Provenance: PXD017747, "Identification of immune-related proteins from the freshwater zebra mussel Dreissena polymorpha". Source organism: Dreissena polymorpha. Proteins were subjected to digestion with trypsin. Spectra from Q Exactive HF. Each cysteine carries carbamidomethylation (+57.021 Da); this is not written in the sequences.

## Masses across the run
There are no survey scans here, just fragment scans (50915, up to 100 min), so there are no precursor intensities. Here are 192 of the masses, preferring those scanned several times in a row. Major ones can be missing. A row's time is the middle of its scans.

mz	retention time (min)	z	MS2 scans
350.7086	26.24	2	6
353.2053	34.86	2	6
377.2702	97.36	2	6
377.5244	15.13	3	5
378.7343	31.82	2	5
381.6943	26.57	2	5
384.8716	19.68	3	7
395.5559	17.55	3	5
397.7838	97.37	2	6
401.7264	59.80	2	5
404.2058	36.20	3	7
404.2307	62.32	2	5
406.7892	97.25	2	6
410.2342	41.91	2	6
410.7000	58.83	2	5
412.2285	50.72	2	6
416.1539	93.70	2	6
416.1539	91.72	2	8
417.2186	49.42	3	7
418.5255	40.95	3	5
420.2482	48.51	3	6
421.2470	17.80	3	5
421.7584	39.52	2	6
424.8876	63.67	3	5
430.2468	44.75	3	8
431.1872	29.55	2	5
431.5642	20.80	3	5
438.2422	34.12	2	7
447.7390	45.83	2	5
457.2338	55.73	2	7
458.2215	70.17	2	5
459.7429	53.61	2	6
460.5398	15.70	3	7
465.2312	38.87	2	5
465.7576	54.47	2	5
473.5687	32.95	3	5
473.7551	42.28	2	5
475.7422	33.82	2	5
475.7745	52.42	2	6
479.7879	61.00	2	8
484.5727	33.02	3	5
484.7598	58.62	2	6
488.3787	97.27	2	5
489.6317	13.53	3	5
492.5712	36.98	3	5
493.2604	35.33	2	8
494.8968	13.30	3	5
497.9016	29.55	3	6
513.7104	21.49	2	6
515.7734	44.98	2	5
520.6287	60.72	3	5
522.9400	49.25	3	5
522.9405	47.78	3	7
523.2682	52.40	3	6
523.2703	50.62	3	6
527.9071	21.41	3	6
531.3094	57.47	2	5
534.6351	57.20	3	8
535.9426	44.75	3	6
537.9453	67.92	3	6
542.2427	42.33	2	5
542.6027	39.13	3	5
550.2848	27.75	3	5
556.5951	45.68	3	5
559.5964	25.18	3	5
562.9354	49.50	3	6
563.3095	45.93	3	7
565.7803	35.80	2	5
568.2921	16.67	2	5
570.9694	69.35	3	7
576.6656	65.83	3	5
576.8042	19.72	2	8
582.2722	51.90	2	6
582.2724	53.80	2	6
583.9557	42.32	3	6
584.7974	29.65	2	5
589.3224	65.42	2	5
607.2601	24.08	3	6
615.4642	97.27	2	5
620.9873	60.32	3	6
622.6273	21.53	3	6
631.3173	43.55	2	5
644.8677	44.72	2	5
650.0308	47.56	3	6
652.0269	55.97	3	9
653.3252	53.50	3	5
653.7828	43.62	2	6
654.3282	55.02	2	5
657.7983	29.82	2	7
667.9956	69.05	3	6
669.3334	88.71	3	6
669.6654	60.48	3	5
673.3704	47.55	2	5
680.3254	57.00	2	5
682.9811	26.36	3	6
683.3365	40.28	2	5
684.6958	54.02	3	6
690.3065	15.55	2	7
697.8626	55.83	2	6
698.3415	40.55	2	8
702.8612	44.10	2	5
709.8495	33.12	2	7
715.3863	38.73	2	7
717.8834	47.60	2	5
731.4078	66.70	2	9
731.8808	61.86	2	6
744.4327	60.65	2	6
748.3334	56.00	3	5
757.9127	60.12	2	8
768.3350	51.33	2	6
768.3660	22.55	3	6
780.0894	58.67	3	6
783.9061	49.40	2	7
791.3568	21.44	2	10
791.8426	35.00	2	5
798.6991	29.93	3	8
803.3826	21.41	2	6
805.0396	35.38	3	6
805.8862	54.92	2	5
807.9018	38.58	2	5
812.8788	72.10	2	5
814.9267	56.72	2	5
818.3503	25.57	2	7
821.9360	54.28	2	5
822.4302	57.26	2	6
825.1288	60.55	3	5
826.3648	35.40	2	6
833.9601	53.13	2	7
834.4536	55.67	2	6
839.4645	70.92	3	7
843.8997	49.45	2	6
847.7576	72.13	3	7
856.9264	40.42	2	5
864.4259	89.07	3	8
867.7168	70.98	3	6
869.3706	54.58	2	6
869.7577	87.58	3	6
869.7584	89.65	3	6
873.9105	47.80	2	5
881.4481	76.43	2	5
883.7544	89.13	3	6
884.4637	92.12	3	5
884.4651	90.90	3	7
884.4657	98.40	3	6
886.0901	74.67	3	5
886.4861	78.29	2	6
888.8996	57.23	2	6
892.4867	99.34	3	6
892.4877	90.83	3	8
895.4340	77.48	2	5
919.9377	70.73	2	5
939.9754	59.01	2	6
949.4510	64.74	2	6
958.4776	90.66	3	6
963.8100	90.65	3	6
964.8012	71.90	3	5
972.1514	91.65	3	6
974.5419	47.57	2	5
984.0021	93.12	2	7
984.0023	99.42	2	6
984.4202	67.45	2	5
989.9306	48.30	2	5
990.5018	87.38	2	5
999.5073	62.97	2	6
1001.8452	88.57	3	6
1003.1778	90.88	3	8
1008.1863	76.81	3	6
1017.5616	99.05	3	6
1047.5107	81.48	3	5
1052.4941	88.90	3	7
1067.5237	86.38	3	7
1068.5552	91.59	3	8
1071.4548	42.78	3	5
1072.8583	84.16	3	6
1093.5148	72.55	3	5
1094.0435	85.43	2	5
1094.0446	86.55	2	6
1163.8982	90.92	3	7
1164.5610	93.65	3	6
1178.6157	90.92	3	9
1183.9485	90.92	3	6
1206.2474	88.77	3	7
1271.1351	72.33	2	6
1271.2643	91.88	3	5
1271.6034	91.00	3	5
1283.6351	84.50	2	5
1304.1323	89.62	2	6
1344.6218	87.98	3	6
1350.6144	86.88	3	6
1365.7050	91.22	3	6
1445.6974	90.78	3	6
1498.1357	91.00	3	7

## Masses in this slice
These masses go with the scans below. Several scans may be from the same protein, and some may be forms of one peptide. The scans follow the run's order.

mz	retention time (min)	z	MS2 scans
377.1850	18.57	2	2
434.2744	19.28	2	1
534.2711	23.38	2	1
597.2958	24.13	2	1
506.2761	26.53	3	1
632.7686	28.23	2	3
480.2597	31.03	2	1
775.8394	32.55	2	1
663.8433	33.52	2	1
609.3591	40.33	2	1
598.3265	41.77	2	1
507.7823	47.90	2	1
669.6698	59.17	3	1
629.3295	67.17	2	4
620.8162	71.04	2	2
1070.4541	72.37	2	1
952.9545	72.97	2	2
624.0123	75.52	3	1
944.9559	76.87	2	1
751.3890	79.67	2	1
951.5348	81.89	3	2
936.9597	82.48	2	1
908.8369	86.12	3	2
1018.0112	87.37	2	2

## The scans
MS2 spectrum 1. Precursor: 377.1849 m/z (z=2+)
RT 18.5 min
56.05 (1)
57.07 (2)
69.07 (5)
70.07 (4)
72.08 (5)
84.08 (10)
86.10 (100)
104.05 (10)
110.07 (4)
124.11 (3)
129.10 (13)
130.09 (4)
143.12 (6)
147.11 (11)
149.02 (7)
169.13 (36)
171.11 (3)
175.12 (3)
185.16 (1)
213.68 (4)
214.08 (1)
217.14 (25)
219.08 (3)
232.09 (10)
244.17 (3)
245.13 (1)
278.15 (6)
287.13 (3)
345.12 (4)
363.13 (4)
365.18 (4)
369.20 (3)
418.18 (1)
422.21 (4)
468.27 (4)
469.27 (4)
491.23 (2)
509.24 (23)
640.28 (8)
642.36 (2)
Leading candidate: IMSGSMK [secure, 99%]
From: Uncharacterized protein (DPMN_117771, A0A9D4JPL9)
Assignments:
86.10: L/I immonium
217.14: a2
509.24: y5
129.10: y1-H2O
147.11: y1
104.05: M immonium
232.09: int. SGS
84.08: K-NH3 immonium
640.28: y6
278.15: y2
365.18: y3
130.09: y1-NH3
363.13: int. MSGS
422.21: y4
219.08: int. MS
491.23: y5-H2O
214.08: int. SGS-H2O
245.13: b2

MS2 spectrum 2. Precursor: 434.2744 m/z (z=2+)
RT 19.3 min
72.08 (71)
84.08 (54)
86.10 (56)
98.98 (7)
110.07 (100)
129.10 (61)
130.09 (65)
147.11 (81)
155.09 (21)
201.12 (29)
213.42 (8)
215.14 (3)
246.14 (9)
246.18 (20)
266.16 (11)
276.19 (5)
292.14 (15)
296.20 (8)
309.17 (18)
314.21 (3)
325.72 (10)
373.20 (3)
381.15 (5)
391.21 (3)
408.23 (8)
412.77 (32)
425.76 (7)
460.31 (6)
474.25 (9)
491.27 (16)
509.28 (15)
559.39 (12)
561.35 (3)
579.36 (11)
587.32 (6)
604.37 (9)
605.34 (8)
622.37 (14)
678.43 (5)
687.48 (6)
Leading candidate: (carb)-HKVTLVK [favoured, 65%]; else HK(carb)VTLVK [outside chance, 25%]
From: Uncharacterized protein (DPMN_117771, A0A9D4JPL9)
Assignments (top candidate):
110.07: H immonium
147.11: y1
72.08: V immonium
130.09: y1-NH3
129.10: y1-H2O
86.10: L/I immonium
84.08: K-NH3 immonium
201.12: int. VT
246.18: y2
309.17: b2
491.27: b4-H2O
509.28: b4
292.14: b2-NH3
622.37: b5
559.39: y5
246.14: b4-H2O^2
605.34: b5-NH3
408.23: b3
296.20: int. VTL-H2O
425.76: p-NH3^2
687.48: y6
460.31: y4
391.21: b3-NH3
314.21: int. VTL
215.14: int. TL

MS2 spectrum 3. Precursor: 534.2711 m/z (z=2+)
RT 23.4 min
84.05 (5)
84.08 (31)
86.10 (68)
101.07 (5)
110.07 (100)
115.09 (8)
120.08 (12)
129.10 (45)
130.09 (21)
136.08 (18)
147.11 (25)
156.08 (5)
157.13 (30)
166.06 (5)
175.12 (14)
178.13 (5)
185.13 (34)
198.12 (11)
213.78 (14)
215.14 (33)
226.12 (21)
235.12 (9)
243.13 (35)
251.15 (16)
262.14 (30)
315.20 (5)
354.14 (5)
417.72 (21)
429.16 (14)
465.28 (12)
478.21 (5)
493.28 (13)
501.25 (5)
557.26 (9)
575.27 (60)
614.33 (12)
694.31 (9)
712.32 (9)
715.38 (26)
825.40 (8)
Leading candidate: LEIHPTDDK [secure, 99%]
From: Uncharacterized protein (DPMN_117771, A0A9D4JPL9)
Assignments:
110.07: H immonium
86.10: L/I immonium
575.27: y5
129.10: y1-H2O
243.13: b2
215.14: a2
84.08: K-NH3 immonium
262.14: y2
147.11: y1
130.09: y1-NH3
251.15: int. IH
429.16: int. PTDD
493.28: b4
465.28: a4
694.31: y6-H2O
557.26: y5-H2O
235.12: int. HP
712.32: y6
825.40: y7
84.05: E-H2O immonium
478.21: y4

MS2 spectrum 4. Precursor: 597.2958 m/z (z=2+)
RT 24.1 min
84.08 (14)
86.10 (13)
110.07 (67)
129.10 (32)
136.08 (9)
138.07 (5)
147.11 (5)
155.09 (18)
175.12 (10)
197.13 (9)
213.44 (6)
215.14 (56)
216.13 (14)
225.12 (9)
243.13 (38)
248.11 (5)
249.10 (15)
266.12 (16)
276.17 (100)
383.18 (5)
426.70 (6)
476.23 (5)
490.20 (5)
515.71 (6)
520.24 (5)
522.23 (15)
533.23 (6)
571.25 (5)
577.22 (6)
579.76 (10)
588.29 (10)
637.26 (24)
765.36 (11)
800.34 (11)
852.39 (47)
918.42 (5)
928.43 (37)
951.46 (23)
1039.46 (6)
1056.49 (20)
Leading candidate: unidentified

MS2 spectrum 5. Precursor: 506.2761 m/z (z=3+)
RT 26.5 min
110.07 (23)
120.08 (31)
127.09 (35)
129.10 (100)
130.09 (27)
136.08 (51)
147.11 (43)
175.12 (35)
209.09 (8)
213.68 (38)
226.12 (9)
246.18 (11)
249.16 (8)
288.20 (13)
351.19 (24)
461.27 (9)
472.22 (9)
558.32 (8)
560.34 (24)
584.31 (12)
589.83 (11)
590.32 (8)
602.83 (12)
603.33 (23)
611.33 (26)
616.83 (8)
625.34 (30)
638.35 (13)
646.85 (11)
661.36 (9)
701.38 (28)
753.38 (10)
Leading candidate: no peptide assigned

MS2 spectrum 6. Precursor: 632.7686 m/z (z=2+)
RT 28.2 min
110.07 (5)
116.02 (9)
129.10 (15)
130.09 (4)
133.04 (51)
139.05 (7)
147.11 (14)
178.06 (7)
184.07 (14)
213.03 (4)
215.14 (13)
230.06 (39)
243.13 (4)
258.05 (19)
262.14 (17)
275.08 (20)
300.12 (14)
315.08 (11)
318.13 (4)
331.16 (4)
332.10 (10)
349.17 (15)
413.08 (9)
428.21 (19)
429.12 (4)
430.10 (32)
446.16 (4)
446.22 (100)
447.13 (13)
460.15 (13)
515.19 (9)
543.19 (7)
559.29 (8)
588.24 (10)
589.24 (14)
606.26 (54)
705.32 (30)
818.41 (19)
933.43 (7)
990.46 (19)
Leading candidate: CNGDLVCPSDK [secure, 99%]
From: Uncharacterized protein (DPMN_031327, A0A9D4RIZ7)
Assignments:
446.22: y4
606.26: y5
133.04: a1
430.10: b4-NH3
705.32: y6
275.08: b2
258.05: b2-NH3
428.21: y4-H2O
818.41: y7
990.46: y9
262.14: y2
349.17: y3
129.10: y1-H2O
300.12: int. PSD
147.11: y1
447.13: b4
460.15: int. CPSD
315.08: b3-NH3
332.10: b3
588.24: y5-H2O
933.43: y8
543.19: b5-NH3
429.12: b4-H2O
331.16: y3-H2O
130.09: y1-NH3

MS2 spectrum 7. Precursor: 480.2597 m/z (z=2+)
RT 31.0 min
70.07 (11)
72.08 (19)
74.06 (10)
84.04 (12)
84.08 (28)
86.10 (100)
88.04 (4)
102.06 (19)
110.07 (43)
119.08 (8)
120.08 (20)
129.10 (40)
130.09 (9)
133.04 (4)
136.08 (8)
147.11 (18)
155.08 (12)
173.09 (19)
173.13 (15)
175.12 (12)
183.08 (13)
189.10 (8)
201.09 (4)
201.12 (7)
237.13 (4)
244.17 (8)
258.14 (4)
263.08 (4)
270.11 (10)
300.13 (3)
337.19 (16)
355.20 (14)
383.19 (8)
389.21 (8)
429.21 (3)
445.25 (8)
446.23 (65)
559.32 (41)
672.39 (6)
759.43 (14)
Leading candidate: EASLLGGGQK [secure, 99%]
From: Uncharacterized protein (DPMN_132493, A0A9D4FTZ2)
Assignments:
86.10: L/I immonium
446.23: y5
559.32: y6
129.10: y1-H2O
84.08: K-NH3 immonium
173.09: a2
102.06: a1
147.11: y1
173.13: int. SL-CO
759.43: y8
183.08: b2-H2O
84.04: E-H2O immonium
270.11: b3-H2O
130.09: y1-NH3
383.19: b4-H2O
389.21: y4
201.12: int. SL
201.09: b2
258.14: y2-NH3
300.13: int. GGGQ
429.21: y5-NH3

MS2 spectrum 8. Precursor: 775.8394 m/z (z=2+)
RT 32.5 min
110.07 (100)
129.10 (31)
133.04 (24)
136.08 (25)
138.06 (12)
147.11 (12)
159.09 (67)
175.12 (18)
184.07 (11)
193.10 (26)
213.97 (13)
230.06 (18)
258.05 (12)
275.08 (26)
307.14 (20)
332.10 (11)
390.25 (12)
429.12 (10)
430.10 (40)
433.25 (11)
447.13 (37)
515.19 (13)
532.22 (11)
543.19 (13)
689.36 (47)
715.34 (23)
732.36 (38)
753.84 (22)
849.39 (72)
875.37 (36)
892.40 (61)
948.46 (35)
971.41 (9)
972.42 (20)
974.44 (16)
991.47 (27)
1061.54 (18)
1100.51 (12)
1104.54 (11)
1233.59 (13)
Against scan 6, the neutral mass is about 286.14 Da heavier. Shared peaks include that scan's b2, b3 and b4. Moved by the same mass: scan 6's y1 to 433.25 (y3 here), y4 to 732.36 (y6 here), y5 to 892.40 (y7 here), y6 to 991.47 (y8 here).
Leading candidate: CNGDLVCPSDK(carb)SR [probable, 85%]; else none of these [outside chance, 15%]
From: Uncharacterized protein (DPMN_031327, A0A9D4RIZ7)
Assignments:
892.40: y7
430.10: b4-NH3
732.36: y6
447.13: b4
875.37: y7-NH3
991.47: y8
275.08: b2
133.04: a1
715.34: y6-NH3
175.12: y1
974.44: y8-NH3
543.19: b5-NH3
258.05: b2-NH3
433.25: y3
332.10: b3
429.12: b4-H2O

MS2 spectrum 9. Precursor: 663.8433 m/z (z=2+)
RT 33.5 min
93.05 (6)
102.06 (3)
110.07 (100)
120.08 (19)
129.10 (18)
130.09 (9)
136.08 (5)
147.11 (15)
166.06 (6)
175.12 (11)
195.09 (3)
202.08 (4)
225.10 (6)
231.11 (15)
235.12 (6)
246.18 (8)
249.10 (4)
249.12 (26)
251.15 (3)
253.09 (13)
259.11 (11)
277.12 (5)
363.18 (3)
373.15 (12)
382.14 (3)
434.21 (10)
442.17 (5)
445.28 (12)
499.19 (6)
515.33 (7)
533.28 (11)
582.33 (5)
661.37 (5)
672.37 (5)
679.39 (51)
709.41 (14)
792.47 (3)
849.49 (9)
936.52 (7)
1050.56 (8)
Leading candidate: EFNSGLPHGAAVK [favoured, 75%]; else none of these [outside chance, 25%]
Assignments:
110.07: H immonium
679.39: y7
249.12: a2
120.08: F immonium
129.10: y1-H2O
147.11: y1
445.28: y5
373.15: b3-H2O
533.28: int. PHGAAV
259.11: b2-H2O
434.21: int. PHGAA
130.09: y1-NH3
849.49: y9
246.18: y2
1050.56: y11
936.52: y10
235.12: int. PH
277.12: b2
582.33: y6
202.08: int. NS
195.09: int. HG
102.06: a1
792.47: y8
363.18: int. PHGA

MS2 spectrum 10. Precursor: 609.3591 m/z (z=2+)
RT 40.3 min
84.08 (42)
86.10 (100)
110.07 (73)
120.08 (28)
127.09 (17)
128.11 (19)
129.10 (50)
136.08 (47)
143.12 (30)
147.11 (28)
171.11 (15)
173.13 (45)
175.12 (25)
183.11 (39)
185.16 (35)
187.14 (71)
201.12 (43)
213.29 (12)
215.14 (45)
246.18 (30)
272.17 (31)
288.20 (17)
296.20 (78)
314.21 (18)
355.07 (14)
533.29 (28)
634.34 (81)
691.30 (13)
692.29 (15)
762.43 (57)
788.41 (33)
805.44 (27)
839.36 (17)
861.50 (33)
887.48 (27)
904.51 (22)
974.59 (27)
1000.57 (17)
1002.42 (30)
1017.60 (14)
Leading candidate: VTLVK(carb)TGTEVK [probable, 90%]
From: Uncharacterized protein (DPMN_117771, A0A9D4JPL9)
Assignments:
86.10: L/I immonium
634.34: y6
296.20: b3-H2O
187.14: int. TL-CO
129.10: y1-H2O
173.13: a2
215.14: int. TL
201.12: b2
84.08: K-NH3 immonium
183.11: b2-H2O
788.41: y7-NH3
246.18: y2
147.11: y1
533.29: y5
805.44: y7
887.48: y8-NH3
904.51: y8
314.21: b3
1000.57: y9-NH3
1017.60: y9

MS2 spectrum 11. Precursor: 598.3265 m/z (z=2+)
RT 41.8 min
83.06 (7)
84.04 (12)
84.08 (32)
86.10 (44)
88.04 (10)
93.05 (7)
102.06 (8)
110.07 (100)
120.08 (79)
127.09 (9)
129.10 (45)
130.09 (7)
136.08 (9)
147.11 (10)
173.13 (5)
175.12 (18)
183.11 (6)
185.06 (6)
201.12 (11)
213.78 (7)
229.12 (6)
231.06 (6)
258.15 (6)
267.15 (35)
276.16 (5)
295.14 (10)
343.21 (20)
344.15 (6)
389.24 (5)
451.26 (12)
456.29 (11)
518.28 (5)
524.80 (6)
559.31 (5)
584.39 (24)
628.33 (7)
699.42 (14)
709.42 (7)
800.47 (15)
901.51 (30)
Leading candidate: FFTTDKLPAR [secure, 99%]
From: Uncharacterized protein (DPMN_085483, A0A9D3YCU2)
Assignments:
120.08: F immonium
86.10: L/I immonium
267.15: a2
84.08: K-NH3 immonium
901.51: y8
584.39: y5
343.21: y3
175.12: y1
800.47: y7
699.42: y6
451.26: y8^2
456.29: y4
295.14: b2
88.04: D immonium
524.80: y9^2

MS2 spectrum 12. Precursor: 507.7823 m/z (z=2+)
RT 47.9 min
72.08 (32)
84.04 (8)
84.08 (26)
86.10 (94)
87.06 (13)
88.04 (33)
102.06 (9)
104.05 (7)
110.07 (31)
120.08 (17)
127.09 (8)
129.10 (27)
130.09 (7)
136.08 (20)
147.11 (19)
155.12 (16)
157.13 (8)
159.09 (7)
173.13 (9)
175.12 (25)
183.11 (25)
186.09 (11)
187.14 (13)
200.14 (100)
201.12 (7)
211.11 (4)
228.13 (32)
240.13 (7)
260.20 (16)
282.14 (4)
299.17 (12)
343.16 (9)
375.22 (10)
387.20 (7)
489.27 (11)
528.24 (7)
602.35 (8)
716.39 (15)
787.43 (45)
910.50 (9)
Leading candidate: NLANLNDLK [secure, 99%]
From: Uncharacterized protein (DPMN_173825, A0A9D4E5V6)
Assignments:
200.14: a2
86.10: L/I immonium
787.43: y7
88.04: D immonium
228.13: b2
129.10: y1-H2O
84.08: K-NH3 immonium
147.11: y1
260.20: y2
716.39: y6
87.06: a1
299.17: b3
186.09: int. AN
489.27: y4
375.22: y3
343.16: int. LND
602.35: y5
130.09: y1-NH3
211.11: b2-NH3
282.14: b3-NH3

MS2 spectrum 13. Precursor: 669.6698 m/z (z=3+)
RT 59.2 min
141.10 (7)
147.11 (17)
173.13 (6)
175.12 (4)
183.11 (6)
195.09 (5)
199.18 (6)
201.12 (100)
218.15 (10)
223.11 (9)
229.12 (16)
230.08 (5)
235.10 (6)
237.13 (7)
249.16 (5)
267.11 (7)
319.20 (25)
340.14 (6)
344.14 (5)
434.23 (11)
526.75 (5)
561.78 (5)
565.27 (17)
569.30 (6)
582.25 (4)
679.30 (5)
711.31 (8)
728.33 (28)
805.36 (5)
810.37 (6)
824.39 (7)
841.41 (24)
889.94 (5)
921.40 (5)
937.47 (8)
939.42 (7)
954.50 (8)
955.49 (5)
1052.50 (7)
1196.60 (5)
Leading candidate: DLDSNHKELLLYMDTAK at M+1 [secure, 99%]
From: Uncharacterized protein (DPMN_117771, A0A9D4JPL9)
Assignments:
201.12: a2
728.33: y6
319.20: y3
841.41: y7
147.11: y1
565.27: y5
229.12: b2
434.23: y4
218.15: y2
937.47: y8-NH3
954.50: y8
711.31: y6-NH3
824.39: y7-NH3
939.42: b8
1052.50: b9
810.37: b7
344.14: b3
526.75: b9^2
921.40: b8-H2O

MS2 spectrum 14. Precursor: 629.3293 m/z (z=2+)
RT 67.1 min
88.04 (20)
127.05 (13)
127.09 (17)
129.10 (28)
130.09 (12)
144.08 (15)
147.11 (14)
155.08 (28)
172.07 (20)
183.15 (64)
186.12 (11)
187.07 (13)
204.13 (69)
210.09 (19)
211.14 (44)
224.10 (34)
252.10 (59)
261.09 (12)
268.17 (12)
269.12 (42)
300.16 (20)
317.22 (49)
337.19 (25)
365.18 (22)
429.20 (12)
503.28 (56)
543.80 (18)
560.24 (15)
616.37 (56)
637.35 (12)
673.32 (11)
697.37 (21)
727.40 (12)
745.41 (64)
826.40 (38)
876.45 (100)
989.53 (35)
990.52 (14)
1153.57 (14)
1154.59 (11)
Leading candidate: NGPLMELGEIGK [secure, 99%]
From: Uncharacterized protein (DPMN_117771, A0A9D4JPL9)
Assignments:
876.45: y8
204.13: y2
183.15: int. PL-CO
745.41: y7
252.10: b3-NH3
616.37: y6
503.28: y5
317.22: y3
211.14: int. PL
269.12: b3
989.53: y9
129.10: y1-H2O
155.08: int. GP
365.18: b4-NH3
300.16: int. ELG
172.07: b2
543.80: y10^2
127.09: int. GP-CO
144.08: a2
147.11: y1
187.07: int. GE
130.09: y1-NH3
429.20: int. ELGE
727.40: y7-H2O
261.09: int. ME
268.17: int. GPL
186.12: y2-H2O

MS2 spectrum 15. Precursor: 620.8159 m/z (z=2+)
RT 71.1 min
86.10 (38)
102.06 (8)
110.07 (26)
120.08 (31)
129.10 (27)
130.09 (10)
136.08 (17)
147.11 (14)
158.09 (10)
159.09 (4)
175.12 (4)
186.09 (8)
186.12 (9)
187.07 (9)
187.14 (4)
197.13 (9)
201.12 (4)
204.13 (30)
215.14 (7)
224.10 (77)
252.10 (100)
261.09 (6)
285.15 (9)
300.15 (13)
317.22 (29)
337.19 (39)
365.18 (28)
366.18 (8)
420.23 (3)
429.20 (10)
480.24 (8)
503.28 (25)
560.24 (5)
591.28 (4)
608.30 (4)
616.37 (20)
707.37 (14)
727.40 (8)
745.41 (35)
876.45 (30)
Against scan 14, the neutral mass is about 17.03 Da lighter. The peaks in common include scan 14's y1, y2, y3, y5, y6, y7 and y8. Shifted by that mass: scan 14's b3 to 252.10.
Leading candidate: N(-nh3)GPLMELGEIGK [favoured, 70%]; else none of these [outside chance, 30%]
From: Uncharacterized protein (DPMN_117771, A0A9D4JPL9), if the peptide is right
Assignments:
252.10: b3
224.10: a3
337.19: a4
86.10: L/I immonium
745.41: y7
204.13: y2
876.45: y8
317.22: y3
365.18: b4
129.10: y1-H2O
503.28: y5
616.37: y6
147.11: y1
300.15: int. ELG
429.20: int. ELGE
130.09: y1-NH3
187.07: int. GE
186.12: y2-H2O
727.40: y7-H2O
102.06: E immonium
261.09: int. ME

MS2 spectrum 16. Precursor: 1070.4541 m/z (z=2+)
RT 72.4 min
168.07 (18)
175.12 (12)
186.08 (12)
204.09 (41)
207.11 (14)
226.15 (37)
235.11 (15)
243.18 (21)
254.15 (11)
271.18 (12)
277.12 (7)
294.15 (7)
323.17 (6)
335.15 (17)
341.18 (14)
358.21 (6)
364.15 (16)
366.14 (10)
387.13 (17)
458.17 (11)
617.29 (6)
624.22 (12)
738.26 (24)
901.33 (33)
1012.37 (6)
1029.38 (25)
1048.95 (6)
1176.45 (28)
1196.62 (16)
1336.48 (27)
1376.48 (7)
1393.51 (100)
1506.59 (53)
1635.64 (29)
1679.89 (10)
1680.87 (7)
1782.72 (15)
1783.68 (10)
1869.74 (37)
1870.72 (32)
Leading candidate: K(carb)VSFELGCFQYNCECR [uncertain, 55%]; else (carb)-KVSFELGCFQYNCECR [outside chance, 35%]
From: Uncharacterized protein (DPMN_031327, A0A9D4RIZ7)
Assignments (top candidate):
1393.51: y10
1506.59: y11
1869.74: y14
901.33: y6
1635.64: y12
1176.45: y8
1336.48: y9
1029.38: y7
738.26: y5
243.18: a2
335.15: y2
364.15: int. SFE
1782.72: y13
235.11: int. SF
341.18: b3-NH3
207.11: int. SF-CO
271.18: b2
175.12: y1
624.22: y4
254.15: b2-NH3
277.12: int. FE
1376.48: y10-NH3
358.21: b3
617.29: b5-NH3
1012.37: y7-NH3

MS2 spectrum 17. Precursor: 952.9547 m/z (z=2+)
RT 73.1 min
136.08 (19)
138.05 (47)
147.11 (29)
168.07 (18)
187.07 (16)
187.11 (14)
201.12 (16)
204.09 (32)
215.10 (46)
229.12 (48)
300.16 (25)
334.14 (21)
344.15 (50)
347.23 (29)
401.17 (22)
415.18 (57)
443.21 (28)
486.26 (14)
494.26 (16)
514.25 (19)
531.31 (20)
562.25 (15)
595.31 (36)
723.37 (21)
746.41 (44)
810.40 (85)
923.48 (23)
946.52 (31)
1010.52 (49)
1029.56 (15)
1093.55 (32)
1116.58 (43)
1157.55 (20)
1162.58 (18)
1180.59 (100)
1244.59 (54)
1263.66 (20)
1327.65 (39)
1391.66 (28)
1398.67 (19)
Leading candidate: VDLDAFSM(ox)SISQTM(ox)SIK [secure, 99%]
From: Uncharacterized protein (DPMN_117771, A0A9D4JPL9)
Assignments:
1180.59: y11-CH4SO
810.40: y7
415.18: int. DLDA
1244.59: y11
344.15: int. DLD
1010.52: y9
215.10: b2
746.41: y7-CH4SO
1327.65: y12-CH4SO
595.31: y5
1093.55: y10-CH4SO
946.52: y9-CH4SO
347.23: y3
147.11: y1
443.21: b4
1391.66: y12
300.16: int. LDA
923.48: y8
723.37: y6
334.14: int. DAF
531.31: y5-CH4SO
1157.55: y10
514.25: b5
494.26: y4
187.11: a2
486.26: a5

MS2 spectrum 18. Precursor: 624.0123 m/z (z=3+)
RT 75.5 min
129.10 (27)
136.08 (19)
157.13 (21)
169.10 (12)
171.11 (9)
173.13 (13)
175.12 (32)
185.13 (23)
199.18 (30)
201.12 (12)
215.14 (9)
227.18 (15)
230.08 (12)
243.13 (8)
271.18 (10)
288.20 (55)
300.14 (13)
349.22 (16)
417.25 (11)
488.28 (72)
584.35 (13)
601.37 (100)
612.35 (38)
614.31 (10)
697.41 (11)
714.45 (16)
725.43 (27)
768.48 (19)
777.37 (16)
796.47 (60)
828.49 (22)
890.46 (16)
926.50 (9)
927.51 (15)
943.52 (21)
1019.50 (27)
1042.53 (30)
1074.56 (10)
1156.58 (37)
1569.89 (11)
Leading candidate: VLRNEMAIDNLLAEIR [secure, 99%]
From: C1q domain-containing protein (DPMN_190403, A0A9D4DWS0)
Assignments:
601.37: y5
488.28: y4
288.20: y2
612.35: b5
1156.58: b10
175.12: y1
199.18: int. LL-CO
1042.53: b9
185.13: int. AI
828.49: y7
157.13: int. AI-CO
943.52: y8
714.45: y6
227.18: int. LL
927.51: b8
584.35: a5
230.08: int. DN
417.25: y3
271.18: y2-NH3
926.50: y8-NH3
215.14: int. EI-CO
243.13: int. EI

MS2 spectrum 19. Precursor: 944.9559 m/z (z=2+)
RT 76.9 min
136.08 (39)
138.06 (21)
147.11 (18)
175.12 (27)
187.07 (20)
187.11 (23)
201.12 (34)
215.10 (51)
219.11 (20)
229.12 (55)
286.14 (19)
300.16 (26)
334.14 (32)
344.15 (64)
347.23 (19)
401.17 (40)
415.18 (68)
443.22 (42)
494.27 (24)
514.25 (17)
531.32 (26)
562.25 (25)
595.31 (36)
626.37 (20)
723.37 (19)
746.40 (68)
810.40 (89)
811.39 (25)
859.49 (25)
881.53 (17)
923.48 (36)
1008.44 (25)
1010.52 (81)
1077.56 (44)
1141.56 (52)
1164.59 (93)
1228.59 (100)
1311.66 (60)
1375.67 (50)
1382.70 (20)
Compared with scan 17, the neutral mass is about 16.00 Da lighter. Shared peaks include scan 17's y1, y3, y4, y5, y6, y7, y8 and y9. Shifted by that mass: scan 17's y10 to 1141.56, y11 to 1228.59, y12 to 1375.67.
Leading candidate: VDLDAFSMSISQTM(ox)SIK [secure, 99%]
From: Uncharacterized protein (DPMN_117771, A0A9D4JPL9)
Assignments:
1228.59: y11
1164.59: y11-CH4SO
810.40: y7
1010.52: y9
746.40: y7-CH4SO
415.18: int. DLDA
344.15: int. DLD
1311.66: y12-CH4SO
229.12: int. DL
1141.56: y10
215.10: b2
1375.67: y12
1077.56: y10-CH4SO
443.22: b4
595.31: y5
923.48: y8
201.12: int. SI
334.14: int. DAF
300.16: int. LDA
531.32: y5-CH4SO
859.49: y8-CH4SO
494.27: y4
187.11: a2
187.07: int. DA
219.11: int. AF
1382.70: y13-CH4SO
723.37: y6
347.23: y3
147.11: y1
514.25: b5

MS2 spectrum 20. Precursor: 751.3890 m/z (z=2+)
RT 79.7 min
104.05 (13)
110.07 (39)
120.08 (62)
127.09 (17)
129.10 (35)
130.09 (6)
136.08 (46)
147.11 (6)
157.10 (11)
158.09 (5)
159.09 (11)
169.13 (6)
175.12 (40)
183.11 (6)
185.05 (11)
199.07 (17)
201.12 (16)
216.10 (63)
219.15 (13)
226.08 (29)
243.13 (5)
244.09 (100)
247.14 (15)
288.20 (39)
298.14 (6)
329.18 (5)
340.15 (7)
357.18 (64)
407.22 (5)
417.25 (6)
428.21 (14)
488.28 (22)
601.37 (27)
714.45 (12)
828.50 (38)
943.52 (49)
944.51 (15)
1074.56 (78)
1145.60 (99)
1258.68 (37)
Relative to scan 18, the neutral mass is about 368.25 Da lighter. Recurring here: scan 18's y1, y2, y3, y4, y5, y6, y7 and y8. Moved by the same mass: scan 18's b5 to 244.09 (b2 here).
Leading candidate: NEMAIDNLLAEIR [secure, 99%]
From: C1q domain-containing protein (DPMN_190403, A0A9D4DWS0)
Assignments:
244.09: b2
216.10: a2
943.52: y8
175.12: y1
288.20: y2
828.50: y7
1258.68: y11
226.08: b2-H2O
601.37: y5
488.28: y4
104.05: M immonium
714.45: y6
417.25: y3
158.09: y1-NH3
243.13: int. EI

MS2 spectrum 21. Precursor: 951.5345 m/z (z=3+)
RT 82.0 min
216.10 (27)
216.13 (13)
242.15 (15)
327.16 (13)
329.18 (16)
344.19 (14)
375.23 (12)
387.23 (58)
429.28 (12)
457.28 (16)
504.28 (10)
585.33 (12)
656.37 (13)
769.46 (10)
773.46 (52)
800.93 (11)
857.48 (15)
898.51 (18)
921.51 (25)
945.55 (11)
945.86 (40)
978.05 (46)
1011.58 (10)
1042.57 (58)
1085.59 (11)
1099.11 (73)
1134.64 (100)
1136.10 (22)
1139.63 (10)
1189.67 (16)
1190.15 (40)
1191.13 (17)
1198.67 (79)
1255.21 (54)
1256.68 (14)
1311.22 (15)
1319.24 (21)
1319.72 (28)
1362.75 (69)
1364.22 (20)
Leading candidate: KSQLQALEIQLLQQELTDLREVTR [secure, 99%]
From: Uncharacterized protein (DPMN_104996, A0A9D4K1J1)
Assignments:
1134.64: y19^2
1198.67: y20^2
1099.11: y18^2
1362.75: y23^2
387.23: y6^2
1042.57: y17^2
1255.21: y21^2
773.46: y6
978.05: y16^2
1190.15: y20-NH3^2
945.86: p-NH3^3
216.10: int. SQ
921.51: y15^2
1319.24: y22^2
898.51: b8
1189.67: y20-H2O^2
329.18: int. SQL
457.28: b4
242.15: int. QL
857.48: y14^2
344.19: b3
327.16: b3-NH3
656.37: b6
216.13: b2
585.33: b5
429.28: a4
375.23: y3
1085.59: y9-NH3
945.55: p-H2O^3
800.93: y13^2
769.46: b7
504.28: y4
1139.63: b10
1011.58: b9

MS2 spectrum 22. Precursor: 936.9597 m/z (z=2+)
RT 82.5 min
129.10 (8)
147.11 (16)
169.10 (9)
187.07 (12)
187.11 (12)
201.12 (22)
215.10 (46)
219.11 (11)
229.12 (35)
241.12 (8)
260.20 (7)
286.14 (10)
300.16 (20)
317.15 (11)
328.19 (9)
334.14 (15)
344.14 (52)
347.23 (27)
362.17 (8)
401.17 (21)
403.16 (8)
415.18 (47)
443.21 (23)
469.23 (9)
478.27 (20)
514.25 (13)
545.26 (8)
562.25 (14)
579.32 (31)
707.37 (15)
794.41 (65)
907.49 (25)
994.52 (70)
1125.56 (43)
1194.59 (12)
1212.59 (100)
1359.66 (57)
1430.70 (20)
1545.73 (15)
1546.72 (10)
Relative to scan 19, the neutral mass is about 15.99 Da lighter. Shared peaks include that scan's b2, b4, b5, y1 and y3. Moved by the same mass: scan 19's y4 to 478.27, y5 to 579.32, y6 to 707.37, y7 to 794.41, y8 to 907.49.
Leading candidate: VDLDAFSMSISQTMSIK [secure, 99%]
From: Uncharacterized protein (DPMN_117771, A0A9D4JPL9)
Assignments:
1212.59: y11
994.52: y9
794.41: y7
1359.66: y12
344.14: int. DLD
415.18: int. DLDA
215.10: b2
1125.56: y10
229.12: int. DL
579.32: y5
347.23: y3
907.49: y8
443.21: b4
201.12: int. SI
300.16: int. LDA
1430.70: y13
478.27: y4
147.11: y1
334.14: int. DAF
707.37: y6
1545.73: y14
514.25: b5
187.07: int. DA
187.11: a2
1194.59: y11-H2O
317.15: int. SQT
219.11: int. AF
328.19: b3
129.10: y1-H2O
260.20: y2

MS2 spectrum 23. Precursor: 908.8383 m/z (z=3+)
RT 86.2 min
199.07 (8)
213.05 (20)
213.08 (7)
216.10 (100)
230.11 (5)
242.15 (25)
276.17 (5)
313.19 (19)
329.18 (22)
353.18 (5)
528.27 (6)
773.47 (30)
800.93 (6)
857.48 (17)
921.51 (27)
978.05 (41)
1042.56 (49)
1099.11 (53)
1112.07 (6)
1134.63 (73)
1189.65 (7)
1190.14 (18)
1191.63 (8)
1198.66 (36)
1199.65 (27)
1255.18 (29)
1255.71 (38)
Relative to scan 21, the neutral mass is about 128.09 Da lighter. Shared peaks include scan 21's y13^2, y14^2, y15^2, y16^2, y17^2, y18^2, y19^2 and y20^2. Shifted by that mass: that scan's b3 to 216.10 (b2 here), b6 to 528.27 (b5 here).
Leading candidate: SQLQALEIQLLQQELTDLREVTR [secure, 99%]
From: Uncharacterized protein (DPMN_104996, A0A9D4K1J1)
Assignments:
216.10: b2
1134.63: y19^2
1099.11: y18^2
1042.56: y17^2
978.05: y16^2
1198.66: y20^2
773.47: y6
921.51: y15^2
242.15: int. QL
329.18: b3
313.19: int. LQA
1190.14: y20-NH3^2
857.48: y14^2
199.07: b2-NH3
1189.65: y20-H2O^2
800.93: y13^2
528.27: b5
276.17: y2

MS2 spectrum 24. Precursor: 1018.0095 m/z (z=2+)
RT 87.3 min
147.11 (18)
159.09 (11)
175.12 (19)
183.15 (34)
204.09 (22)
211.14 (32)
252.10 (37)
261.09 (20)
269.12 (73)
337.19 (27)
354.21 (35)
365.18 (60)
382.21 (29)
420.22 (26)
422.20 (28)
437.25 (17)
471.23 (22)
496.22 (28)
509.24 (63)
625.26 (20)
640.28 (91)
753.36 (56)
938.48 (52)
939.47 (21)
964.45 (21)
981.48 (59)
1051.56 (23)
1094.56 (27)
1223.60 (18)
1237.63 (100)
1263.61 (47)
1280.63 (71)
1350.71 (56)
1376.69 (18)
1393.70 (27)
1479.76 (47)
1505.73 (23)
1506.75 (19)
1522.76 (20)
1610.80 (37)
Compared with scan 14, this peptide measures about 777.36 Da heavier. The peaks in common include that scan's b3 and y1. Shifted by that mass: that scan's y2 to 981.48 (y9 here), y3 to 1094.56 (y10 here), y5 to 1280.63 (y12 here), y6 to 1393.70 (y13 here), y7 to 1522.76 (y14 here).
Leading candidate: NGPLMELGEIGK(carb)IMSGSMK [probable, 90%]
From: Uncharacterized protein (DPMN_117771, A0A9D4JPL9)
Assignments:
640.28: y6
269.12: b3
1280.63: y12
509.24: y5
365.18: y3
981.48: y9
753.36: y7
1263.61: y12-NH3
252.10: b3-NH3
354.21: a4
183.15: int. PL-CO
211.14: int. PL
382.21: b4
422.20: y4
496.22: b5-NH3
1094.56: y10
1393.70: y13
1505.73: y14-NH3
471.23: int. PLME
964.45: y9-NH3
625.26: b6-NH3
261.09: int. ME
1522.76: y14
1376.69: y13-NH3
147.11: y1
1223.60: y11

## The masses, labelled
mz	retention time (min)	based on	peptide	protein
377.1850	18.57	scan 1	IMSGSMK	Uncharacterized protein (A0A9D4JPL9)
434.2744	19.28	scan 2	(carb)-HKVTLVK (site uncertain)	Uncharacterized protein (A0A9D4JPL9)
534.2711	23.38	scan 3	LEIHPTDDK	Uncharacterized protein (A0A9D4JPL9)
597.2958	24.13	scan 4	unknown	-
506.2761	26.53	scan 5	unknown	-
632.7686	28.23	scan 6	CNGDLVCPSDK	Uncharacterized protein (A0A9D4RIZ7)
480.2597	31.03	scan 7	EASLLGGGQK	Uncharacterized protein (A0A9D4FTZ2)
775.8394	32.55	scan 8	CNGDLVCPSDK(carb)SR	Uncharacterized protein (A0A9D4RIZ7)
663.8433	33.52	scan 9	EFNSGLPHGAAVK (uncertain)	-
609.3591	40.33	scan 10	VTLVK(carb)TGTEVK	Uncharacterized protein (A0A9D4JPL9)
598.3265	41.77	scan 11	FFTTDKLPAR	Uncharacterized protein (A0A9D3YCU2)
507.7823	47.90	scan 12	NLANLNDLK	Uncharacterized protein (A0A9D4E5V6)
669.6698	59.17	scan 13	DLDSNHKELLLYMDTAK at M+1	Uncharacterized protein (A0A9D4JPL9)
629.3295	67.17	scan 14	NGPLMELGEIGK	Uncharacterized protein (A0A9D4JPL9)
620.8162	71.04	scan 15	N(-nh3)GPLMELGEIGK (uncertain)	Uncharacterized protein (A0A9D4JPL9), if the peptide is right
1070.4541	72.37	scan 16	K(carb)VSFELGCFQYNCECR (site uncertain)	Uncharacterized protein (A0A9D4RIZ7)
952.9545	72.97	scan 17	VDLDAFSM(ox)SISQTM(ox)SIK	Uncharacterized protein (A0A9D4JPL9)
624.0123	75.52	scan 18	VLRNEMAIDNLLAEIR	C1q domain-containing protein (A0A9D4DWS0)
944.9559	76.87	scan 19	VDLDAFSMSISQTM(ox)SIK	Uncharacterized protein (A0A9D4JPL9)
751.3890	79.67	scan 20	NEMAIDNLLAEIR	C1q domain-containing protein (A0A9D4DWS0)
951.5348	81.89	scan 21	KSQLQALEIQLLQQELTDLREVTR	Uncharacterized protein (A0A9D4K1J1)
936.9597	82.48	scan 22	VDLDAFSMSISQTMSIK	Uncharacterized protein (A0A9D4JPL9)
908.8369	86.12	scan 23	SQLQALEIQLLQQELTDLREVTR	Uncharacterized protein (A0A9D4K1J1)
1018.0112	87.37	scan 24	NGPLMELGEIGK(carb)IMSGSMK	Uncharacterized protein (A0A9D4JPL9)

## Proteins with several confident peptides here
- Scans 1, 2, 3, 10, 13, 14, 17, 19, 22 and 24: 8 peptides of Uncharacterized protein (DPMN_117771, A0A9D4JPL9). These scans cover residues 723-739, 804-820, 827-854 and 865-877 of its 884 residues. Scan 15 may belong here too.
- Scans 6, 8 and 16: 3 peptides of Uncharacterized protein (DPMN_031327, A0A9D4RIZ7). These scans cover residues 14-42 of its 83 residues.
- Scans 18 and 20: 2 peptides of C1q domain-containing protein (DPMN_190403, A0A9D4DWS0). These scans cover residues 27-42 of its 237 residues.
- Scans 21 and 23: 2 peptides of Uncharacterized protein (DPMN_104996, A0A9D4K1J1). These scans cover residues 7-30 of its 122 residues.